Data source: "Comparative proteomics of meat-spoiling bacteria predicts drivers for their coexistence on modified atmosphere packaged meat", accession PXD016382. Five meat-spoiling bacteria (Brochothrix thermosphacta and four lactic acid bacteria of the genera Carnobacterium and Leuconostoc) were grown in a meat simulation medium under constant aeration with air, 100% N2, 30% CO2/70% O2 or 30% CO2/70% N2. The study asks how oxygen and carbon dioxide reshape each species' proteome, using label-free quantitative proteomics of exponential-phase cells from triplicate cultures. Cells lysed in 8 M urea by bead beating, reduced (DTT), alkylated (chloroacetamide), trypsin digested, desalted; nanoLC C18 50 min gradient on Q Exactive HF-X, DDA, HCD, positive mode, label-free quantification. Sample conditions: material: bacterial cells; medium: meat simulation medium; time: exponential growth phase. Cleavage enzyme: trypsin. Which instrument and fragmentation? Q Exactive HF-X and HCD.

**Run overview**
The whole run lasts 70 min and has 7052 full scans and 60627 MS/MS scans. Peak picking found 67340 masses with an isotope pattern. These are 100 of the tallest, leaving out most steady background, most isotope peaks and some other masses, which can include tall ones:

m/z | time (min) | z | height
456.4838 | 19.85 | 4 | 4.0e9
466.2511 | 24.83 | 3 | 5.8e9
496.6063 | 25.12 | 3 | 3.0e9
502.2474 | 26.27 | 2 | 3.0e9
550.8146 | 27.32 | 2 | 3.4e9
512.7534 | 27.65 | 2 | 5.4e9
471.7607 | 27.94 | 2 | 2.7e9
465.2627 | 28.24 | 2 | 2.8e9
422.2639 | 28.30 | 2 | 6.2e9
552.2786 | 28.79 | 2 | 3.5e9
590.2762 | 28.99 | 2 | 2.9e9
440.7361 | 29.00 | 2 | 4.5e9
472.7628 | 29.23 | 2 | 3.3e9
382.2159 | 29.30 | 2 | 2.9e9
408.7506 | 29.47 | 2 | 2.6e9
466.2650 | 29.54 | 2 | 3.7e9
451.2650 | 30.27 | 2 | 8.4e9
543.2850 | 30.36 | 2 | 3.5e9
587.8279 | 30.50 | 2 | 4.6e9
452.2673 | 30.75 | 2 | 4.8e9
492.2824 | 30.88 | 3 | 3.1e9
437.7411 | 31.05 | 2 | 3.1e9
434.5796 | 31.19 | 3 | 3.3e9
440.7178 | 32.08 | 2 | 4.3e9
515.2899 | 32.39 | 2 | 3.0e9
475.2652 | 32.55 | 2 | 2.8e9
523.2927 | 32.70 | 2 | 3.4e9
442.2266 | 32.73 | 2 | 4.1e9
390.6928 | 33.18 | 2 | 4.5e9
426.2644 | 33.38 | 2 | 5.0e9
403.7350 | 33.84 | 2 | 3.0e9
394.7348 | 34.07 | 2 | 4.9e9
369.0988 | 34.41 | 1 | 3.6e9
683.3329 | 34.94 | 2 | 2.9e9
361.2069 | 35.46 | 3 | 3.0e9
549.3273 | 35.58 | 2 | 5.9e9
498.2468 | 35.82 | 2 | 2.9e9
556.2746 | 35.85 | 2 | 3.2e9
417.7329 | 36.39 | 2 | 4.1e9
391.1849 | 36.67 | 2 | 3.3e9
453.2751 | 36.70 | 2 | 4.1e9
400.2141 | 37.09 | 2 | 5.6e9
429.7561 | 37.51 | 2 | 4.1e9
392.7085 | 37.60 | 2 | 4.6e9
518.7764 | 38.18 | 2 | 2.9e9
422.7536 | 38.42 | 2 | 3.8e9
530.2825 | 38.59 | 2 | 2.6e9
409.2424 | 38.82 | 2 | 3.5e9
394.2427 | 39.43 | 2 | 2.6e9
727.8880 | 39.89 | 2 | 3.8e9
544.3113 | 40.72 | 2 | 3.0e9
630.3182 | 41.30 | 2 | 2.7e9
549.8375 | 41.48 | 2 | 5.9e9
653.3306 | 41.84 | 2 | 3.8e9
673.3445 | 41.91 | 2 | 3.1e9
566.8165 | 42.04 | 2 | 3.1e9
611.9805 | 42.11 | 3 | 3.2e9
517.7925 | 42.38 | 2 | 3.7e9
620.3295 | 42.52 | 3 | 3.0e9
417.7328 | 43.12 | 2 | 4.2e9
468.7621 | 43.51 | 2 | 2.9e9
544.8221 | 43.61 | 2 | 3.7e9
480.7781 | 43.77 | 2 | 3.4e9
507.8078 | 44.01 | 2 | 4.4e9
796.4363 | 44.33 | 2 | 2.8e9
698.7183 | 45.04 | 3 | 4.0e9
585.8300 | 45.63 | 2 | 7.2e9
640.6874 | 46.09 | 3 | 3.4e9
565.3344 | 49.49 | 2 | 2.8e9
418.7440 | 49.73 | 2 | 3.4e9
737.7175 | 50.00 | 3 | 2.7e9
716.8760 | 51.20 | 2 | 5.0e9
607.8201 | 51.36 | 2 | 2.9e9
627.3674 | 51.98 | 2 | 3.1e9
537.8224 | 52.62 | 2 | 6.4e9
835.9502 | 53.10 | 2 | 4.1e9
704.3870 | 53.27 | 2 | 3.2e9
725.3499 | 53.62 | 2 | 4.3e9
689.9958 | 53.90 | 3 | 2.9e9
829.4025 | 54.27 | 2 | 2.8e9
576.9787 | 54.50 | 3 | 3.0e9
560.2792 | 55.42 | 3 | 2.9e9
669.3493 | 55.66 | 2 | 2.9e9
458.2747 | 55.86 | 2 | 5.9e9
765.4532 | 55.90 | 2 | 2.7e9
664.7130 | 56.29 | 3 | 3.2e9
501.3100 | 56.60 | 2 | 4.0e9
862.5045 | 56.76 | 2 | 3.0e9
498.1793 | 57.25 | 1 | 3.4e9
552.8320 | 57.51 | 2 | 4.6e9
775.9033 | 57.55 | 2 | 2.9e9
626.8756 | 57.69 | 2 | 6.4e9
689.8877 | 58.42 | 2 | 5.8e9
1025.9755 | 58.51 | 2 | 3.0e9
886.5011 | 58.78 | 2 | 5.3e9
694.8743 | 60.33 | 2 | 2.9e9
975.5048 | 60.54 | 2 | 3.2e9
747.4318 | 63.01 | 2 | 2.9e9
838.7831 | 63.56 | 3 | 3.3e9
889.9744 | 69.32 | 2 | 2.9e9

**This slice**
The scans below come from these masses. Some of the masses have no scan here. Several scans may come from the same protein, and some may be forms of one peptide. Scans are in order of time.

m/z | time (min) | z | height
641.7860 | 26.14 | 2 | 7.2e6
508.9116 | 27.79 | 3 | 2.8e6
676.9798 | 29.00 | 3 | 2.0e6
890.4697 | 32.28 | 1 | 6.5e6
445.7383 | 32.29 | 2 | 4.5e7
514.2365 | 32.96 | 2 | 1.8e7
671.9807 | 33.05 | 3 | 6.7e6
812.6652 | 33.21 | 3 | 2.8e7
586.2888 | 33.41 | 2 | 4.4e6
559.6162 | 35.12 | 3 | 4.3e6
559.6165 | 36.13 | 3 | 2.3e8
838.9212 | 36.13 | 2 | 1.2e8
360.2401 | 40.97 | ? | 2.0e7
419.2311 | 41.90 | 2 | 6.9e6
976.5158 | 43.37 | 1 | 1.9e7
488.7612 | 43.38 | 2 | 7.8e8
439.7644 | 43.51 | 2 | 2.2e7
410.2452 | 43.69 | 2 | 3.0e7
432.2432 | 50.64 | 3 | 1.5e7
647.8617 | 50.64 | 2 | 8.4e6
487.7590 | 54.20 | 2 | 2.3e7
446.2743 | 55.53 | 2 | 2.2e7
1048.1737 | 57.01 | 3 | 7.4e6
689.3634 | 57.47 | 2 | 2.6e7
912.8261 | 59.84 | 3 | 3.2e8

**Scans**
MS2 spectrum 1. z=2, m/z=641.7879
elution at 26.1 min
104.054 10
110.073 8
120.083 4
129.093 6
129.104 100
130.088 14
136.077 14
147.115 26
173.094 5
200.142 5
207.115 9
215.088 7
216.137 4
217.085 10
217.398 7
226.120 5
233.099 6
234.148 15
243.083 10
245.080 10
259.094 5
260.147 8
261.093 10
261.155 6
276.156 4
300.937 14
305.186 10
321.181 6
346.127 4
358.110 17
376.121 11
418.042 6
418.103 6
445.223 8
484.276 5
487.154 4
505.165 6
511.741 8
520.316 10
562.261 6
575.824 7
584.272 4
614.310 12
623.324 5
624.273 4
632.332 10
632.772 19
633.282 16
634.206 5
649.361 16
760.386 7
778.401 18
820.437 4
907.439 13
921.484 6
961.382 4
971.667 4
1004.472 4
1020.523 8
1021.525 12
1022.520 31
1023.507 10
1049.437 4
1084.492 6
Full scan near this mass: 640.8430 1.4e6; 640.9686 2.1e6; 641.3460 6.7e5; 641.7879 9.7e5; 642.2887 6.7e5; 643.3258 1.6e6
Assignments: 147.12 y1, 234.15 y2, 305.19 y3, 520.32 y5, 649.36 y6, 778.40 y7, 907.44 y8, 511.74 y9(2+), 562.26 y10(2+), 261.09 b2, 376.12 b3, 505.17 b4, 634.21 b5, 1049.44 b9, 129.10 y1-H2O, 130.09 y1-NH3, 216.14 y2-H2O, 632.33 y6-NH3, 760.39 y7-H2O, 445.22 y8-H2O(2+), 1004.47 y9-H2O, 243.08 b2-H2O, 358.11 b3-H2O, 487.15 b4-H2O, 233.10 a2, 632.77 prec-H2O(2+), 633.28 prec-NH3(2+), 200.14 int(KA), 217.09 int(TD), 245.08 int(DE), 259.09 int(EE), 346.13 int(TDE), 104.05 M immonium
Hits:
1. [+27.9949]-MTDEEESKASK [moderate, 80%]
2. MT[+27.9949]DEEESKASK [very low, 5%]
Protein: DUF2187 domain-containing protein (KIJ07_06460, A0ABS7V4J4)

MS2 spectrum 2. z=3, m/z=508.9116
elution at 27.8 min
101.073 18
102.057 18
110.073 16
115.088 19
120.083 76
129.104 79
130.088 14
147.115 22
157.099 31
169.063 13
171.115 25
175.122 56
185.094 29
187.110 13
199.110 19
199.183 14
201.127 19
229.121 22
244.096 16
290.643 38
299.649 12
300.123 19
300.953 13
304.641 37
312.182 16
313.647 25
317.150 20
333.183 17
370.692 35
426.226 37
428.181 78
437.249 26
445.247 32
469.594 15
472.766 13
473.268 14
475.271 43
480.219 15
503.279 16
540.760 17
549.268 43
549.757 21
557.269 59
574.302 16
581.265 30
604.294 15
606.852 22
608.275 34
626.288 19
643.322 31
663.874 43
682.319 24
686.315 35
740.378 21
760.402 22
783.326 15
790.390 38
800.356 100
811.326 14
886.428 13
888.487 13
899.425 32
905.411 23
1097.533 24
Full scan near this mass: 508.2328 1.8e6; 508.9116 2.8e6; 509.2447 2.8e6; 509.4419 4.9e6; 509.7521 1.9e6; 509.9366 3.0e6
Assignments: 175.12 y1, 312.18 y2, 426.23 y3, 557.27 y4, 686.32 y5, 800.36 y6, 899.43 y7, 1097.53 y9, 549.27 y9(2+), 185.09 b2, 300.12 b3, 428.18 b4, 626.29 b6, 783.33 y6-NH3, 540.76 y9-NH3(2+), 604.29 y10-H2O(2+), 608.28 b6-H2O, 157.10 a2, 101.07 Q immonium, 102.06 E immonium, 110.07 H immonium
Hits:
1. PSDQPTVNEMNHR [high, 90%]
Protein: DUF2187 domain-containing protein (KIJ07_06460, A0ABS7V4J4)

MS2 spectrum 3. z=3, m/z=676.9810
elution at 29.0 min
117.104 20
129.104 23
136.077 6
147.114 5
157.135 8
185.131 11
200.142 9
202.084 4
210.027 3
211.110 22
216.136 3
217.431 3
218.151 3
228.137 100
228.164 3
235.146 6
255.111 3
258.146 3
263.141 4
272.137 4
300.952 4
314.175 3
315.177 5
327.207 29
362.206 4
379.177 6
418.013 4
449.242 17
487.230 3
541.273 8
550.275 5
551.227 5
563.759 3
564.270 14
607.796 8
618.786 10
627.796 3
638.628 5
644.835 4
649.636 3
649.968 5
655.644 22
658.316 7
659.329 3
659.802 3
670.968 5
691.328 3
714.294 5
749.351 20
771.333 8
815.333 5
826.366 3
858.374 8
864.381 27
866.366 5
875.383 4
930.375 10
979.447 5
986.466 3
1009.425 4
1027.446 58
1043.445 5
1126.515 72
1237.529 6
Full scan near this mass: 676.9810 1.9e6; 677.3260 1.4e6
Assignments: 379.18 y3, 551.23 y5, 714.29 y6, 815.33 y7, 930.38 y8, 1043.45 y9, 638.63 y17(3+), 272.14 b2, 771.33 b7, 858.37 b8, 986.47 b9, 550.28 b10(2+), 607.80 b11(2+), 658.32 b12(2+), 487.23 y5-CH4SO, 866.37 y8-CH4SO, 255.11 b2-NH3, 541.27 b10-H2O(2+), 655.64 prec-CH4SO(3+), 670.97 prec-H2O(3+), 136.08 Y immonium
Hits:
1. DRPEGSESKLDTYGDGM[+15.9949]R [high, 90%]
Protein: Glycosyltransferase (KIJ12_01460, A0A9Q3XSP4)

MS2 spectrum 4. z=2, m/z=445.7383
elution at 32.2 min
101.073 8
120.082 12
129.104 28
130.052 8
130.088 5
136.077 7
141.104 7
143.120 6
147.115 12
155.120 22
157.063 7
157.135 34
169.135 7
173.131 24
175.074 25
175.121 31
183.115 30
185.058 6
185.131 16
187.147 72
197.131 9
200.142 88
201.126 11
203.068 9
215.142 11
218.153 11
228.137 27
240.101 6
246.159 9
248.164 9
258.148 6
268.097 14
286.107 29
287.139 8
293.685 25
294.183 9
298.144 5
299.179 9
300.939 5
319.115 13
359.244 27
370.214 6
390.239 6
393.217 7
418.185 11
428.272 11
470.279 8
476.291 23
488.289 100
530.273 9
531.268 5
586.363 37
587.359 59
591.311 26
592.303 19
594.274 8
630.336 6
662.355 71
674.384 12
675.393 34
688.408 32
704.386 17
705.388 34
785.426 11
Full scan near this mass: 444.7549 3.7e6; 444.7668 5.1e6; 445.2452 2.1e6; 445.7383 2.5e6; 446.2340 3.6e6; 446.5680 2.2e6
Assignments: 175.12 y1, 246.16 y2, 359.24 y3, 488.29 y4, 587.36 y5, 294.18 y5(2+), 688.41 y6, 203.07 b2, 470.28 y4-H2O, 185.06 b2-H2O, 286.11 b3-H2O, 175.07 a2
Hits:
1. DSTVELAR [very high, 99%]
Protein: Glycosyltransferase (KIJ12_01460, A0A9Q3XSP4)

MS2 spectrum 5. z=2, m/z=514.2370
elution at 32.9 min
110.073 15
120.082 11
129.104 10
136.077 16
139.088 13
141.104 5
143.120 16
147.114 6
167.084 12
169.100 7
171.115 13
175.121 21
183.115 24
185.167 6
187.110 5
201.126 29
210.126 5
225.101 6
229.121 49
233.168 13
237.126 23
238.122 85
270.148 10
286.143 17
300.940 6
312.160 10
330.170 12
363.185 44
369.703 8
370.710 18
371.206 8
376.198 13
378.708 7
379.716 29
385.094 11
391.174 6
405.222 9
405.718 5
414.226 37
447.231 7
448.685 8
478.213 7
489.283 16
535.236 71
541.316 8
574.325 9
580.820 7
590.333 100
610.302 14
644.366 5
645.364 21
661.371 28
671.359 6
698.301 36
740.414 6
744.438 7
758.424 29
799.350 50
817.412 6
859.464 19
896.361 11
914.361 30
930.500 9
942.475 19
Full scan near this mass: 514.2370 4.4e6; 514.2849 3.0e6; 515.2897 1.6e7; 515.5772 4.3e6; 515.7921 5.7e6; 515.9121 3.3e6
Assignments: 175.12 y1, 363.19 y3, 478.21 y4, 535.24 y5, 698.30 y6, 799.35 y7, 229.12 b2, 330.17 b3, 391.17 y7-H2O(2+), 896.36 y8-H2O, 448.69 y8-H2O(2+), 312.16 b3-H2O, 201.13 a2, 136.08 Y immonium
Hits:
1. LDTYGDGMR [very high, 99%]
Protein: Glycosyltransferase (KIJ12_01460, A0A9Q3XSP4)

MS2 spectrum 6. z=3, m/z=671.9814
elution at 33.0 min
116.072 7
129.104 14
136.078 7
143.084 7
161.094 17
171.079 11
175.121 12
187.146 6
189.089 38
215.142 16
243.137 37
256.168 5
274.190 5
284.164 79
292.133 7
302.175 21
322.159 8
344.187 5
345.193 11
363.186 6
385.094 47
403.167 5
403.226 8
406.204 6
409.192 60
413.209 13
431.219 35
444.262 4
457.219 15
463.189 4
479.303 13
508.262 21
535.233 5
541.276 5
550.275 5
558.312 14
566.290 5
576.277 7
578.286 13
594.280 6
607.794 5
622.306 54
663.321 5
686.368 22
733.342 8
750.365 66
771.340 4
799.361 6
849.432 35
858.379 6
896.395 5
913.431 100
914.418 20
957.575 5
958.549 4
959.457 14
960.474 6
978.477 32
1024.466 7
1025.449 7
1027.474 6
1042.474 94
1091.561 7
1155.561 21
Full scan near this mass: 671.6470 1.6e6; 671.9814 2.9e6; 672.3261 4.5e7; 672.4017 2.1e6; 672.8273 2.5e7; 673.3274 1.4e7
Assignments: 175.12 y1, 363.19 y3, 535.23 y5, 799.36 y7, 1027.47 y9, 1155.56 y10, 578.29 y10(2+), 771.34 b7, 858.38 b8, 550.28 b10(2+), 607.79 b11(2+), 541.28 b10-H2O(2+), 136.08 Y immonium
Hits:
1. DRPEGSESKLDTYGDGMR with an M+1 precursor [high, 85%]
2. something unlisted [very low, 15%]
Protein: Glycosyltransferase (KIJ12_01460, A0A9Q3XSP4)

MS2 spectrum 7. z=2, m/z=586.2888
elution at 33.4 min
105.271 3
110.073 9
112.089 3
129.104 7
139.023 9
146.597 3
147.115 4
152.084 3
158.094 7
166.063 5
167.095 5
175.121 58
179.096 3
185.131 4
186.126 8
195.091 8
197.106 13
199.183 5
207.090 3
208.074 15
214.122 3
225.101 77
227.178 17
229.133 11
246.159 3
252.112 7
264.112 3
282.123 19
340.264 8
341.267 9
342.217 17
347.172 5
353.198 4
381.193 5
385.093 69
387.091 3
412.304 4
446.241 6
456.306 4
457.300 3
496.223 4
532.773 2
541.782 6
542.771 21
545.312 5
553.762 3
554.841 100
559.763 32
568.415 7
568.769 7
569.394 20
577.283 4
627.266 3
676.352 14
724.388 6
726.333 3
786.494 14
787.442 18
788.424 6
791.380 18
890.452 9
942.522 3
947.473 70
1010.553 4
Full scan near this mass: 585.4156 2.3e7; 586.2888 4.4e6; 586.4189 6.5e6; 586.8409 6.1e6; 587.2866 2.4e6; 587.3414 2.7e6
Assignments: 175.12 y1, 347.17 y3, 446.24 y4, 545.31 y5, 676.35 y6, 791.38 y7, 890.45 y8, 947.47 y9, 542.77 y10(2+), 225.10 b2, 282.12 b3, 381.19 b4, 496.22 b5, 627.27 b6, 726.33 b7, 158.09 y1-NH3, 207.09 b2-H2O, 264.11 b3-H2O, 197.11 a2, 353.20 a4, 577.28 prec-H2O(2+), 167.10 int(HG-CO), 195.09 int(HG), 110.07 H immonium, 112.09 R-NH3 immonium
Hits:
1. SHGVDMVVGDR [very high, 99%]
Protein: Glycosyltransferase (KIJ12_01460, A0A9Q3XSP4)

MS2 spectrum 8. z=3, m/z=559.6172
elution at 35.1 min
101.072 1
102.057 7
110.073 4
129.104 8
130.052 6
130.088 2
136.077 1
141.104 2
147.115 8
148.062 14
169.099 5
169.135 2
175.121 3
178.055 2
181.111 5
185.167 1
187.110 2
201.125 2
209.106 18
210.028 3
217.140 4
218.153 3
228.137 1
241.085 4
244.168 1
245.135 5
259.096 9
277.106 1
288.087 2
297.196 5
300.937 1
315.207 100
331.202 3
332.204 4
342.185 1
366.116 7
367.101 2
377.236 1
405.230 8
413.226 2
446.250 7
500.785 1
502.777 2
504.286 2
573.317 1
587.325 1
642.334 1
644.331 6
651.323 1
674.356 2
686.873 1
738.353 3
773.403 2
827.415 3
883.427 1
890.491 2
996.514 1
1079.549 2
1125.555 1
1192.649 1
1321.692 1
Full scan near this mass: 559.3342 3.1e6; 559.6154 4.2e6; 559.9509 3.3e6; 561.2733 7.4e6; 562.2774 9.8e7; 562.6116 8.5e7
Assignments: 148.06 y1, 277.11 y2, 209.11 b2, 405.23 b4, 573.32 b6, 773.40 b8, 500.79 b10(2+), 644.33 b13(2+), 130.05 y1-H2O, 259.10 y2-H2O, 181.11 a2, 377.24 a4, 288.09 int(DGD), 102.06 E immonium, 110.07 H immonium
Hits:
1. HAPVPAAEKVDGDIEE [very high, 99%]
Protein: DUF2187 domain-containing protein (KIJ07_06460, A0ABS7V4J4)

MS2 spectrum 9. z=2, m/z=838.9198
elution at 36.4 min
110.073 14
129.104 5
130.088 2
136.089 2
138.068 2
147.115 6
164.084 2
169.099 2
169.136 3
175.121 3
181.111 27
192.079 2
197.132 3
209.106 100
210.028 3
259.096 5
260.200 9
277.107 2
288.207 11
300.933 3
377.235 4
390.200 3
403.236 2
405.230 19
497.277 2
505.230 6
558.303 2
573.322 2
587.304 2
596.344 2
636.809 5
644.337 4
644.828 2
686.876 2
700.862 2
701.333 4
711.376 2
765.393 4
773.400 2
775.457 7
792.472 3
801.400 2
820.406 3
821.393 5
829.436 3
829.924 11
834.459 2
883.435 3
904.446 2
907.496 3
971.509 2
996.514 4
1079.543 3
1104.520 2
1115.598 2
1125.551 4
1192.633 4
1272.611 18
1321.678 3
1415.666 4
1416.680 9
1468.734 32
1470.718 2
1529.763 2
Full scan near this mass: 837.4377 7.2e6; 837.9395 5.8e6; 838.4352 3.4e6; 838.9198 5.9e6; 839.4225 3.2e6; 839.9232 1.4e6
Same neutral mass as scan 8, in a different charge state. The peaks in common include that scan's b2, b4, b6, b8 and y2.
Assignments: 277.11 y2, 1104.52 y10, 1272.61 y12, 636.81 y12(2+), 1468.73 y14, 209.11 b2, 405.23 b4, 573.32 b6, 773.40 b8, 1115.60 b11, 558.30 b11(2+), 765.39 b15(2+), 259.10 y2-H2O, 181.11 a2, 377.24 a4, 169.10 int(AP), 169.14 int(PV-CO), 197.13 int(PV), 497.28 int(PAAEK), 596.34 int(PAAEKV), 110.07 H immonium
Hits:
1. HAPVPAAEKVDGDIEE [high, 90%]
Protein: DUF2187 domain-containing protein (KIJ07_06460, A0ABS7V4J4)

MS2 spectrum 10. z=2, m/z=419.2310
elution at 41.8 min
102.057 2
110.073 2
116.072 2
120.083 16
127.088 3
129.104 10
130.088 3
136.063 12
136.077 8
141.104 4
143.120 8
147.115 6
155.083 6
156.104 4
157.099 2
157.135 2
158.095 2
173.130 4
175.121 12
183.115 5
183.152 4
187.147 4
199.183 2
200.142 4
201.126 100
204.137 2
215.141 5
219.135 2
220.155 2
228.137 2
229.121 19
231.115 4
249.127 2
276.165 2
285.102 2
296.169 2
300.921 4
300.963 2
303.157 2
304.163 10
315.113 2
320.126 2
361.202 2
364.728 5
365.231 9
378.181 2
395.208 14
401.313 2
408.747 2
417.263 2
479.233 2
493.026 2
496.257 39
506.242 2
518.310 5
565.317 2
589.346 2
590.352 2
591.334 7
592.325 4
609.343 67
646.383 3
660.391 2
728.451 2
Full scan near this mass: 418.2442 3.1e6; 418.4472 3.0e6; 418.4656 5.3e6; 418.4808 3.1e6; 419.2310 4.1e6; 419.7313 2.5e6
Assignments: 175.12 y1, 395.21 y3, 496.26 y4, 609.34 y5, 229.12 b2, 158.10 y1-NH3, 378.18 y3-NH3, 479.23 y4-NH3, 591.33 y5-H2O, 296.17 y5-H2O(2+), 201.13 a2, 187.15 int(LT-CO), 215.14 int(LT), 136.08 Y immonium
Hits:
1. DILTGYR [moderate, 75%]
2. something unlisted [very low, 25%]
Protein: Glycosyltransferase (KIJ12_01460, A0A9Q3XSP4), if the peptide is right

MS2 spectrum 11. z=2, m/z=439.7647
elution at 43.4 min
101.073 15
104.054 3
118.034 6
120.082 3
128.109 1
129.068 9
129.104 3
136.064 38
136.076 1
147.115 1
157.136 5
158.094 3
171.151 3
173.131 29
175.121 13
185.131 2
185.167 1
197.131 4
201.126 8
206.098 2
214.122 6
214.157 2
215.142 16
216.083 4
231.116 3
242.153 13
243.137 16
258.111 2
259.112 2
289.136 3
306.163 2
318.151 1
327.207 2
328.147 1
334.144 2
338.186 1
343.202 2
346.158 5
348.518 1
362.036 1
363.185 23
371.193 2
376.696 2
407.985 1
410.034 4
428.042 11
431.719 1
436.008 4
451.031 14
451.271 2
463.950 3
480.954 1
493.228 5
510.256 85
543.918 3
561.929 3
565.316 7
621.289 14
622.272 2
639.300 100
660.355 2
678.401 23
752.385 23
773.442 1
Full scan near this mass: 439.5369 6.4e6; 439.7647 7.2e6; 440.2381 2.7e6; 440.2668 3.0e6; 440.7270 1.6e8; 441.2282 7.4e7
Assignments: 175.12 y1, 338.19 y2, 451.27 y3, 565.32 y4, 678.40 y5, 201.13 b2, 158.09 y1-NH3, 173.13 a2, 136.08 Y immonium
Hits:
1. TVLNLYR [very high, 99%]
Protein: Glycosyltransferase (KIJ12_01460, A0A9Q3XSP4)
Probably mixed in: GAIEFGMR (2+, m/z 440.73): 129.07 b2, 242.15 b3, 306.16 y2, 363.19 y3, 510.26 y4, 639.30 y5, 752.39 y6

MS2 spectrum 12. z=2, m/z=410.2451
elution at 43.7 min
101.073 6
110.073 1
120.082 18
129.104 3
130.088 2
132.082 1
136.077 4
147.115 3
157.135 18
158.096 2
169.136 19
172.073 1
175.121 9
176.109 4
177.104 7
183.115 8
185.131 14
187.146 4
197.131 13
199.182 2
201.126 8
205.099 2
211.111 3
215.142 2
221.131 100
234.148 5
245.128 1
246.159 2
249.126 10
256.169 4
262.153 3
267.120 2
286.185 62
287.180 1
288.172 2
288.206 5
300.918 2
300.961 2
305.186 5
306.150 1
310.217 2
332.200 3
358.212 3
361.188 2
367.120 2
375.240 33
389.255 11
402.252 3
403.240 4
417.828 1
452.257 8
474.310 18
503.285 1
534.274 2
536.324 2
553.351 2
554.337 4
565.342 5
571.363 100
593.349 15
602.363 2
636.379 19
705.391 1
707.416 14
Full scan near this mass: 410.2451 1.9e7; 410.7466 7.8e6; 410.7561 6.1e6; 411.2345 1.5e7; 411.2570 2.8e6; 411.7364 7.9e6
Assignments: 175.12 y1, 262.15 y2, 375.24 y3, 474.31 y4, 571.36 y5, 286.19 y5(2+), 249.13 b2, 158.10 y1-NH3, 245.13 y2-NH3, 358.21 y3-NH3, 553.35 y5-H2O, 554.34 y5-NH3, 221.13 a2, 169.14 int(PV-CO), 183.12 int(LS-H2O), 197.13 int(PV), 201.13 int(LS), 310.22 int(PVL), 120.08 F immonium
Hits:
1. TFPVLSR [very high, 99%]
Protein: Glycosyltransferase (KIJ12_01460, A0A9Q3XSP4)
Probably mixed in: LAAIFASK (2+, m/z 410.75): 147.12 y1, 185.13 b2, 234.15 y2, 256.17 b3, 305.19 y3, 452.26 y4, 565.34 y5, 636.38 y6, 707.42 y7

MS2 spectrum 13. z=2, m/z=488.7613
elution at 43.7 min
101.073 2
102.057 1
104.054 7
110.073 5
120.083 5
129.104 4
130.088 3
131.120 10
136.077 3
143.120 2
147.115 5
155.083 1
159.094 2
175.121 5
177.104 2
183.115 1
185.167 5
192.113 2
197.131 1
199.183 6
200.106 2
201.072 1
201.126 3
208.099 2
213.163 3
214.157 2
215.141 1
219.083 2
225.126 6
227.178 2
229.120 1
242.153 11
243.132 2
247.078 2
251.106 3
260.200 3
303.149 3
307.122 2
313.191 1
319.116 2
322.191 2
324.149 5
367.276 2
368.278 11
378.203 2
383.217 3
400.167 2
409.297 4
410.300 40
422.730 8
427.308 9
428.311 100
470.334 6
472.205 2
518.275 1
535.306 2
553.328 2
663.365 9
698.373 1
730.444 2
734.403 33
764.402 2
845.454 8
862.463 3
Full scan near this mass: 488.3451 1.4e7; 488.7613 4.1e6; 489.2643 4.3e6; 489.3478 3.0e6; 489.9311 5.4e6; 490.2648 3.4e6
Assignments: 147.12 y1, 260.20 y2, 730.44 y6, 247.08 b2, 129.10 y1-H2O, 130.09 y1-NH3, 219.08 a2, 102.06 E immonium, 104.05 M immonium
Hits:
1. MDEIEVIK [high, 90%]
Protein: DUF2187 domain-containing protein (KIJ07_06460, A0ABS7V4J4)

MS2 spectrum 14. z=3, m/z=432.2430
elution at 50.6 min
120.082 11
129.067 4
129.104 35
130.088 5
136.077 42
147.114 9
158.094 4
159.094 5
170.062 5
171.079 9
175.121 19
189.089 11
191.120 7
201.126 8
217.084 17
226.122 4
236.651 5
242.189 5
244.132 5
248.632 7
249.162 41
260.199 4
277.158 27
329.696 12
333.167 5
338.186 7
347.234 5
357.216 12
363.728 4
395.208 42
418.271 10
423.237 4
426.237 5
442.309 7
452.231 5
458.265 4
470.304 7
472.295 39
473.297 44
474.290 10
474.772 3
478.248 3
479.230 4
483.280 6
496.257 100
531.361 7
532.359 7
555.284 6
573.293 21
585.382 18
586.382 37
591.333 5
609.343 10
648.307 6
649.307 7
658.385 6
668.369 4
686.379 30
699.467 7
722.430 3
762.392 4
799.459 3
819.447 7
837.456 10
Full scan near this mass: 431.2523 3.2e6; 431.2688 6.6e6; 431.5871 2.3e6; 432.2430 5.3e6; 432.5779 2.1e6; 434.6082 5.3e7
Assignments: 175.12 y1, 338.19 y2, 395.21 y3, 496.26 y4, 248.63 y4(2+), 609.34 y5, 722.43 y6, 837.46 y7, 483.28 y8(2+), 217.08 b2, 458.27 b4, 573.29 b5, 686.38 b6, 799.46 b7, 158.09 y1-NH3, 478.25 y4-H2O, 479.23 y4-NH3, 591.33 y5-H2O, 819.45 y7-H2O, 474.77 y8-NH3(2+), 555.28 b5-H2O, 668.37 b6-H2O, 189.09 a2, 658.39 a6, 426.24 prec-H2O(3+), 242.19 int(IK), 244.13 int(KD), 357.22 int(DIK), 470.30 int(IKDI), 136.08 Y immonium
Hits:
1. TDIKDILTGYR [very high, 99%]
Protein: Glycosyltransferase (KIJ12_01460, A0A9Q3XSP4)

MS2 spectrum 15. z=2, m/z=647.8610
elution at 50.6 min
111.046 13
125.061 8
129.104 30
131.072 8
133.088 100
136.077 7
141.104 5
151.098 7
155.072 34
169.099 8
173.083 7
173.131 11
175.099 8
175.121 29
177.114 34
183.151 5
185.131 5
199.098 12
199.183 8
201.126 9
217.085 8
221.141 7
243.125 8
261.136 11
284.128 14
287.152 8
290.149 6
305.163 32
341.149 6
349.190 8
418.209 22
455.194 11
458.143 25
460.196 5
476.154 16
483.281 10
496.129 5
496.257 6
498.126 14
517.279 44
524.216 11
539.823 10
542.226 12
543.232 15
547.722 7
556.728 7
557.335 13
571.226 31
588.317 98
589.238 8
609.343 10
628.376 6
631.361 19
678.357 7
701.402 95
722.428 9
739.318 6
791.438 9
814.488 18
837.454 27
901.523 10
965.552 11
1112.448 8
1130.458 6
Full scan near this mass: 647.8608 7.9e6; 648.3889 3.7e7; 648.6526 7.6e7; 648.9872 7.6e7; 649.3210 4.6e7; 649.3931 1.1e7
Same neutral mass as scan 14, at another charge and at about the same time. Recurring here: that scan's b2, y1, y4, y5, y6, y7 and y8(2+).
Assignments: 175.12 y1, 496.26 y4, 609.34 y5, 722.43 y6, 837.45 y7, 965.55 y8, 483.28 y8(2+), 539.82 y9(2+), 217.09 b2, 287.15 b5(2+), 136.08 Y immonium
Hits:
1. TDIKDILTGYR [very high, 99%]
Protein: Glycosyltransferase (KIJ12_01460, A0A9Q3XSP4)

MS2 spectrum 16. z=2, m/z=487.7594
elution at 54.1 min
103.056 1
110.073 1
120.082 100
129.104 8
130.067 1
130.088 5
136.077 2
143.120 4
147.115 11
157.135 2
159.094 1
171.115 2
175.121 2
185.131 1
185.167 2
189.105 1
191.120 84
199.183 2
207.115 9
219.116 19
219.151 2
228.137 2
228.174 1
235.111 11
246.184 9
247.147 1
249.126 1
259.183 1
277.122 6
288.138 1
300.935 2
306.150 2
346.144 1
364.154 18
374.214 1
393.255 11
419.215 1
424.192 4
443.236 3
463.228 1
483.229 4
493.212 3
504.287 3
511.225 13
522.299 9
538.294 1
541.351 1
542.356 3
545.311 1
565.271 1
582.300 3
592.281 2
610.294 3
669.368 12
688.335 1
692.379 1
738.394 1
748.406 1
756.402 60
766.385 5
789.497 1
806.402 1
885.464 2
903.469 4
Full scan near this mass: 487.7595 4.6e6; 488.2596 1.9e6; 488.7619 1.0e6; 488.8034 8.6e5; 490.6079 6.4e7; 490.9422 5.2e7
Assignments: 147.12 y1, 246.18 y2, 393.26 y3, 522.30 y4, 669.37 y5, 756.40 y6, 903.47 y7, 219.12 b2, 306.15 b3, 129.10 y1-H2O, 130.09 y1-NH3, 228.17 y2-H2O, 504.29 y4-H2O, 738.39 y6-H2O, 885.46 y7-H2O, 443.24 y7-H2O(2+), 288.14 b3-H2O, 191.12 a2, 207.12 int(FS-CO), 219.15 int(FV-CO), 235.11 int(FS), 247.15 int(FV), 249.13 int(FE-CO), 277.12 int(FE), 346.14 int(SFE-H2O), 364.15 int(SFE), 424.19 int(FEF), 511.23 int(FSFE), 120.08 F immonium
Hits:
1. AFSFEFVK [very high, 99%]
Protein: Glycosyltransferase (KIJ12_01460, A0A9Q3XSP4)

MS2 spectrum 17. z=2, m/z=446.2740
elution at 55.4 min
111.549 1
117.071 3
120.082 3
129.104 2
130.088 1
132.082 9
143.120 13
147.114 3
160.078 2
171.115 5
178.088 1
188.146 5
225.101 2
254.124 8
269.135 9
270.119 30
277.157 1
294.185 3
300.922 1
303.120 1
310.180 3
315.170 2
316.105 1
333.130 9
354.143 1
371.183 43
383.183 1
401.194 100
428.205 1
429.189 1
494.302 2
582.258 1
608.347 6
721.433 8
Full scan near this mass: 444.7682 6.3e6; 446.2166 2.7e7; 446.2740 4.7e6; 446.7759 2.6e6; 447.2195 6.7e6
Assignments: 147.11 y1, 294.19 y2, 494.30 y4, 608.35 y5, 721.43 y6, 171.12 b2, 129.10 y1-H2O, 130.09 y1-NH3, 277.16 y2-NH3, 143.12 a2, 120.08 F immonium
Hits:
1. GLINSLFK [very high, 99%]
Protein: Glycosyltransferase (KIJ12_01460, A0A9Q3XSP4)

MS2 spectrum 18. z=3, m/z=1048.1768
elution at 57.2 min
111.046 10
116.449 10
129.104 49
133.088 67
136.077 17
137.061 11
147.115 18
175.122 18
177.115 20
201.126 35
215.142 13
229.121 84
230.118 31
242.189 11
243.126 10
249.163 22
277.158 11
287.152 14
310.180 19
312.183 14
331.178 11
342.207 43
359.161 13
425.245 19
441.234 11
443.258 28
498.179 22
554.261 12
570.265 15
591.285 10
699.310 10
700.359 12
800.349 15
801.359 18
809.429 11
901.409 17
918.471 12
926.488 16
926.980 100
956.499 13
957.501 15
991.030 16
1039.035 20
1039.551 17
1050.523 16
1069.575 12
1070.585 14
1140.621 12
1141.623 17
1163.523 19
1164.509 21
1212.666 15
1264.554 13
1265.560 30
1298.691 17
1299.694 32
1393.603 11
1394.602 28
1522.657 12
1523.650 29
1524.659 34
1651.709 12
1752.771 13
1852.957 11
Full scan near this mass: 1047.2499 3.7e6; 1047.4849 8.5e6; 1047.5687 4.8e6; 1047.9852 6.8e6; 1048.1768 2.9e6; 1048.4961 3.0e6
Assignments: 175.12 y1, 312.18 y2, 800.35 y6, 1163.52 y20(2+), 277.16 b2, 591.29 b5, 1140.62 b10-H2O, 1141.62 b10-NH3, 249.16 a2, 136.08 Y immonium
Hits:
1. IYENALLVEITEN[+0.9840]DPSDQPTVNEMNHR [very low, 35%]
2. IYENALLVEITENDPSDQPTVNEMNHR with an M+1 precursor [very low, 10%]
3. something unlisted [low, 55%]
Protein: DUF2187 domain-containing protein (KIJ07_06460, A0ABS7V4J4), if the peptide is right

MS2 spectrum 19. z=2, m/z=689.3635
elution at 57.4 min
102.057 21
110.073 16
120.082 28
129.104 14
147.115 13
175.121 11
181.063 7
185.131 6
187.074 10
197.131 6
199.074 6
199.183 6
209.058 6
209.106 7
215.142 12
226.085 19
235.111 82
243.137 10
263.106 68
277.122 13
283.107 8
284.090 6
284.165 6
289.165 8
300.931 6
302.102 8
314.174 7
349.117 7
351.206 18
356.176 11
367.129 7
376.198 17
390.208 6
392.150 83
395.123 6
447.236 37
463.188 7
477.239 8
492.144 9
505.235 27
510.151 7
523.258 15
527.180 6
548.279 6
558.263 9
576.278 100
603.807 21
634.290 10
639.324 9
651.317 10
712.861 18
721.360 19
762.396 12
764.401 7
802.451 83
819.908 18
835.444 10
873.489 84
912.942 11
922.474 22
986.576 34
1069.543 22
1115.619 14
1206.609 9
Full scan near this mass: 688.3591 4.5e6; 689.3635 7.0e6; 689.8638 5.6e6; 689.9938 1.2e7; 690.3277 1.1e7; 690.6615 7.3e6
Assignments: 175.12 y1, 289.17 y2, 376.20 y3, 447.24 y4, 576.28 y5, 802.45 y7, 873.49 y8, 986.58 y9, 1115.62 y10, 263.11 b2, 392.15 b3, 505.24 b4, 558.26 b5-H2O, 235.11 a2, 477.24 a4, 185.13 int(LA), 215.14 int(EL-CO), 243.14 int(EL), 277.12 int(FE), 314.17 int(ELA), 390.21 int(FEL), 102.06 E immonium, 120.08 F immonium
Hits:
1. DFELALIEASNR [very high, 99%]
Protein: Glycosyltransferase (KIJ12_01460, A0A9Q3XSP4)

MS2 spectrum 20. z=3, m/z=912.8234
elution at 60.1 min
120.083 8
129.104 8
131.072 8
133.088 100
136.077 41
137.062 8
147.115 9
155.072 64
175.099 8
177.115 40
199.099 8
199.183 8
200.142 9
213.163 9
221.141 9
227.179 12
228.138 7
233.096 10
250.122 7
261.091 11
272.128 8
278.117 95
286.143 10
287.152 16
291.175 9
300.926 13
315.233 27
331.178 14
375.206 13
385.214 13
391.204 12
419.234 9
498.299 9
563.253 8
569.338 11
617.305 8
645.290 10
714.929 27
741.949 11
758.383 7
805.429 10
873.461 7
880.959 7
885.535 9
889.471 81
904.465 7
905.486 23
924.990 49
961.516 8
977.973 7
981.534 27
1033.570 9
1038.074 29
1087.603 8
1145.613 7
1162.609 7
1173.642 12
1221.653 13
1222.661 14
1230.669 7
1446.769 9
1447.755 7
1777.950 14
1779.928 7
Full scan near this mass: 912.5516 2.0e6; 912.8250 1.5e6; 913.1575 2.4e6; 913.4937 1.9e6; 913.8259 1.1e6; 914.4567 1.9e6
Assignments: 147.12 y1, 331.18 y6(2+), 905.49 y8, 1033.57 y9, 1162.61 y10, 1446.77 y13, 805.43 y14(2+), 1777.95 y16, 889.47 y16(2+), 924.99 y17(2+), 981.53 y18(2+), 1038.07 y19(2+), 1087.60 y20(2+), 1173.64 y22(2+), 278.12 b2, 391.20 b3, 563.25 b5, 129.10 y1-H2O, 1145.61 y10-NH3, 880.96 y16-NH3(2+), 1221.65 y23-NH3(2+), 261.09 b2-NH3, 645.29 b6-NH3, 758.38 b7-NH3, 1222.66 b23-NH3(2+), 250.12 a2, 199.18 int(LL-CO), 200.14 int(NI-CO), 213.16 int(VL), 227.18 int(LL), 228.14 int(NI), 272.13 int(GDV), 286.14 int(IGD), 385.21 int(IGDV), 120.08 F immonium, 136.08 Y immonium
Hits:
1. YNIGDVLLAPAYGNLEKPFTGQVEK [very high, 99%]
Protein: DUF2187 domain-containing protein (KIJ07_06460, A0ABS7V4J4)

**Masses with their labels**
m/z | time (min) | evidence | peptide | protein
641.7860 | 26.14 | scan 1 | [+27.9949]-MTDEEESKASK (site uncertain) | DUF2187 domain-containing protein (A0ABS7V4J4)
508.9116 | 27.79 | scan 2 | PSDQPTVNEMNHR | DUF2187 domain-containing protein (A0ABS7V4J4)
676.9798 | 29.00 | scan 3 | DRPEGSESKLDTYGDGM[+15.9949]R | Glycosyltransferase (A0A9Q3XSP4)
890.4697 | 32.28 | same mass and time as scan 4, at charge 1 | DSTVELAR | Glycosyltransferase (A0A9Q3XSP4)
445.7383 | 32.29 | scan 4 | DSTVELAR | Glycosyltransferase (A0A9Q3XSP4)
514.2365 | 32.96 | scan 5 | LDTYGDGMR | Glycosyltransferase (A0A9Q3XSP4)
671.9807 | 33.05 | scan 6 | DRPEGSESKLDTYGDGMR with an M+1 precursor | Glycosyltransferase (A0A9Q3XSP4)
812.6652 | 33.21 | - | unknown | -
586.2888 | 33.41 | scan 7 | SHGVDMVVGDR | Glycosyltransferase (A0A9Q3XSP4)
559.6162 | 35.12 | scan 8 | HAPVPAAEKVDGDIEE | DUF2187 domain-containing protein (A0ABS7V4J4)
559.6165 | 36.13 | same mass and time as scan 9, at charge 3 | HAPVPAAEKVDGDIEE | DUF2187 domain-containing protein (A0ABS7V4J4)
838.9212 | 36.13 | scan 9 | HAPVPAAEKVDGDIEE | DUF2187 domain-containing protein (A0ABS7V4J4)
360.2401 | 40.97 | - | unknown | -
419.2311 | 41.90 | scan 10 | DILTGYR (uncertain) | Glycosyltransferase (A0A9Q3XSP4), if the peptide is right
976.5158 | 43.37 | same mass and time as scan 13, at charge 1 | MDEIEVIK | DUF2187 domain-containing protein (A0ABS7V4J4)
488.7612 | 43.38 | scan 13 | MDEIEVIK | DUF2187 domain-containing protein (A0ABS7V4J4)
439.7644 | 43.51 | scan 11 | TVLNLYR | Glycosyltransferase (A0A9Q3XSP4)
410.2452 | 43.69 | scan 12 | TFPVLSR | Glycosyltransferase (A0A9Q3XSP4)
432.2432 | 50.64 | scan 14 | TDIKDILTGYR | Glycosyltransferase (A0A9Q3XSP4)
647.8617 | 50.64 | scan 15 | TDIKDILTGYR | Glycosyltransferase (A0A9Q3XSP4)
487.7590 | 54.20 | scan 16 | AFSFEFVK | Glycosyltransferase (A0A9Q3XSP4)
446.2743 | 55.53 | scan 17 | GLINSLFK | Glycosyltransferase (A0A9Q3XSP4)
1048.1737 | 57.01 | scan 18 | IYENALLVEITEN[+0.9840]DPSDQPTVNEMNHR (only a guess) | DUF2187 domain-containing protein (A0ABS7V4J4), if the peptide is right
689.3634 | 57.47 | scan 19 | DFELALIEASNR | Glycosyltransferase (A0A9Q3XSP4)
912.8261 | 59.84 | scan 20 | YNIGDVLLAPAYGNLEKPFTGQVEK | DUF2187 domain-containing protein (A0ABS7V4J4)

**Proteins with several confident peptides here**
- Scans 1, 2, 8, 9, 13 and 20: 5 peptides of DUF2187 domain-containing protein (KIJ07_06460, A0ABS7V4J4). These scans cover residues 1-36, 51-63 and 68-91 of its 91 residues. Scan 18 may belong here too.
- Scans 3, 4, 5, 6, 7, 11, 12, 14, 15, 16, 17 and 19: 10 peptides of Glycosyltransferase (KIJ12_01460, A0A9Q3XSP4). These scans cover residues 45-52, 105-115, 138-171, 199-216, 220-226 and 299-310 of its 316 residues. Scan 10 may belong here too.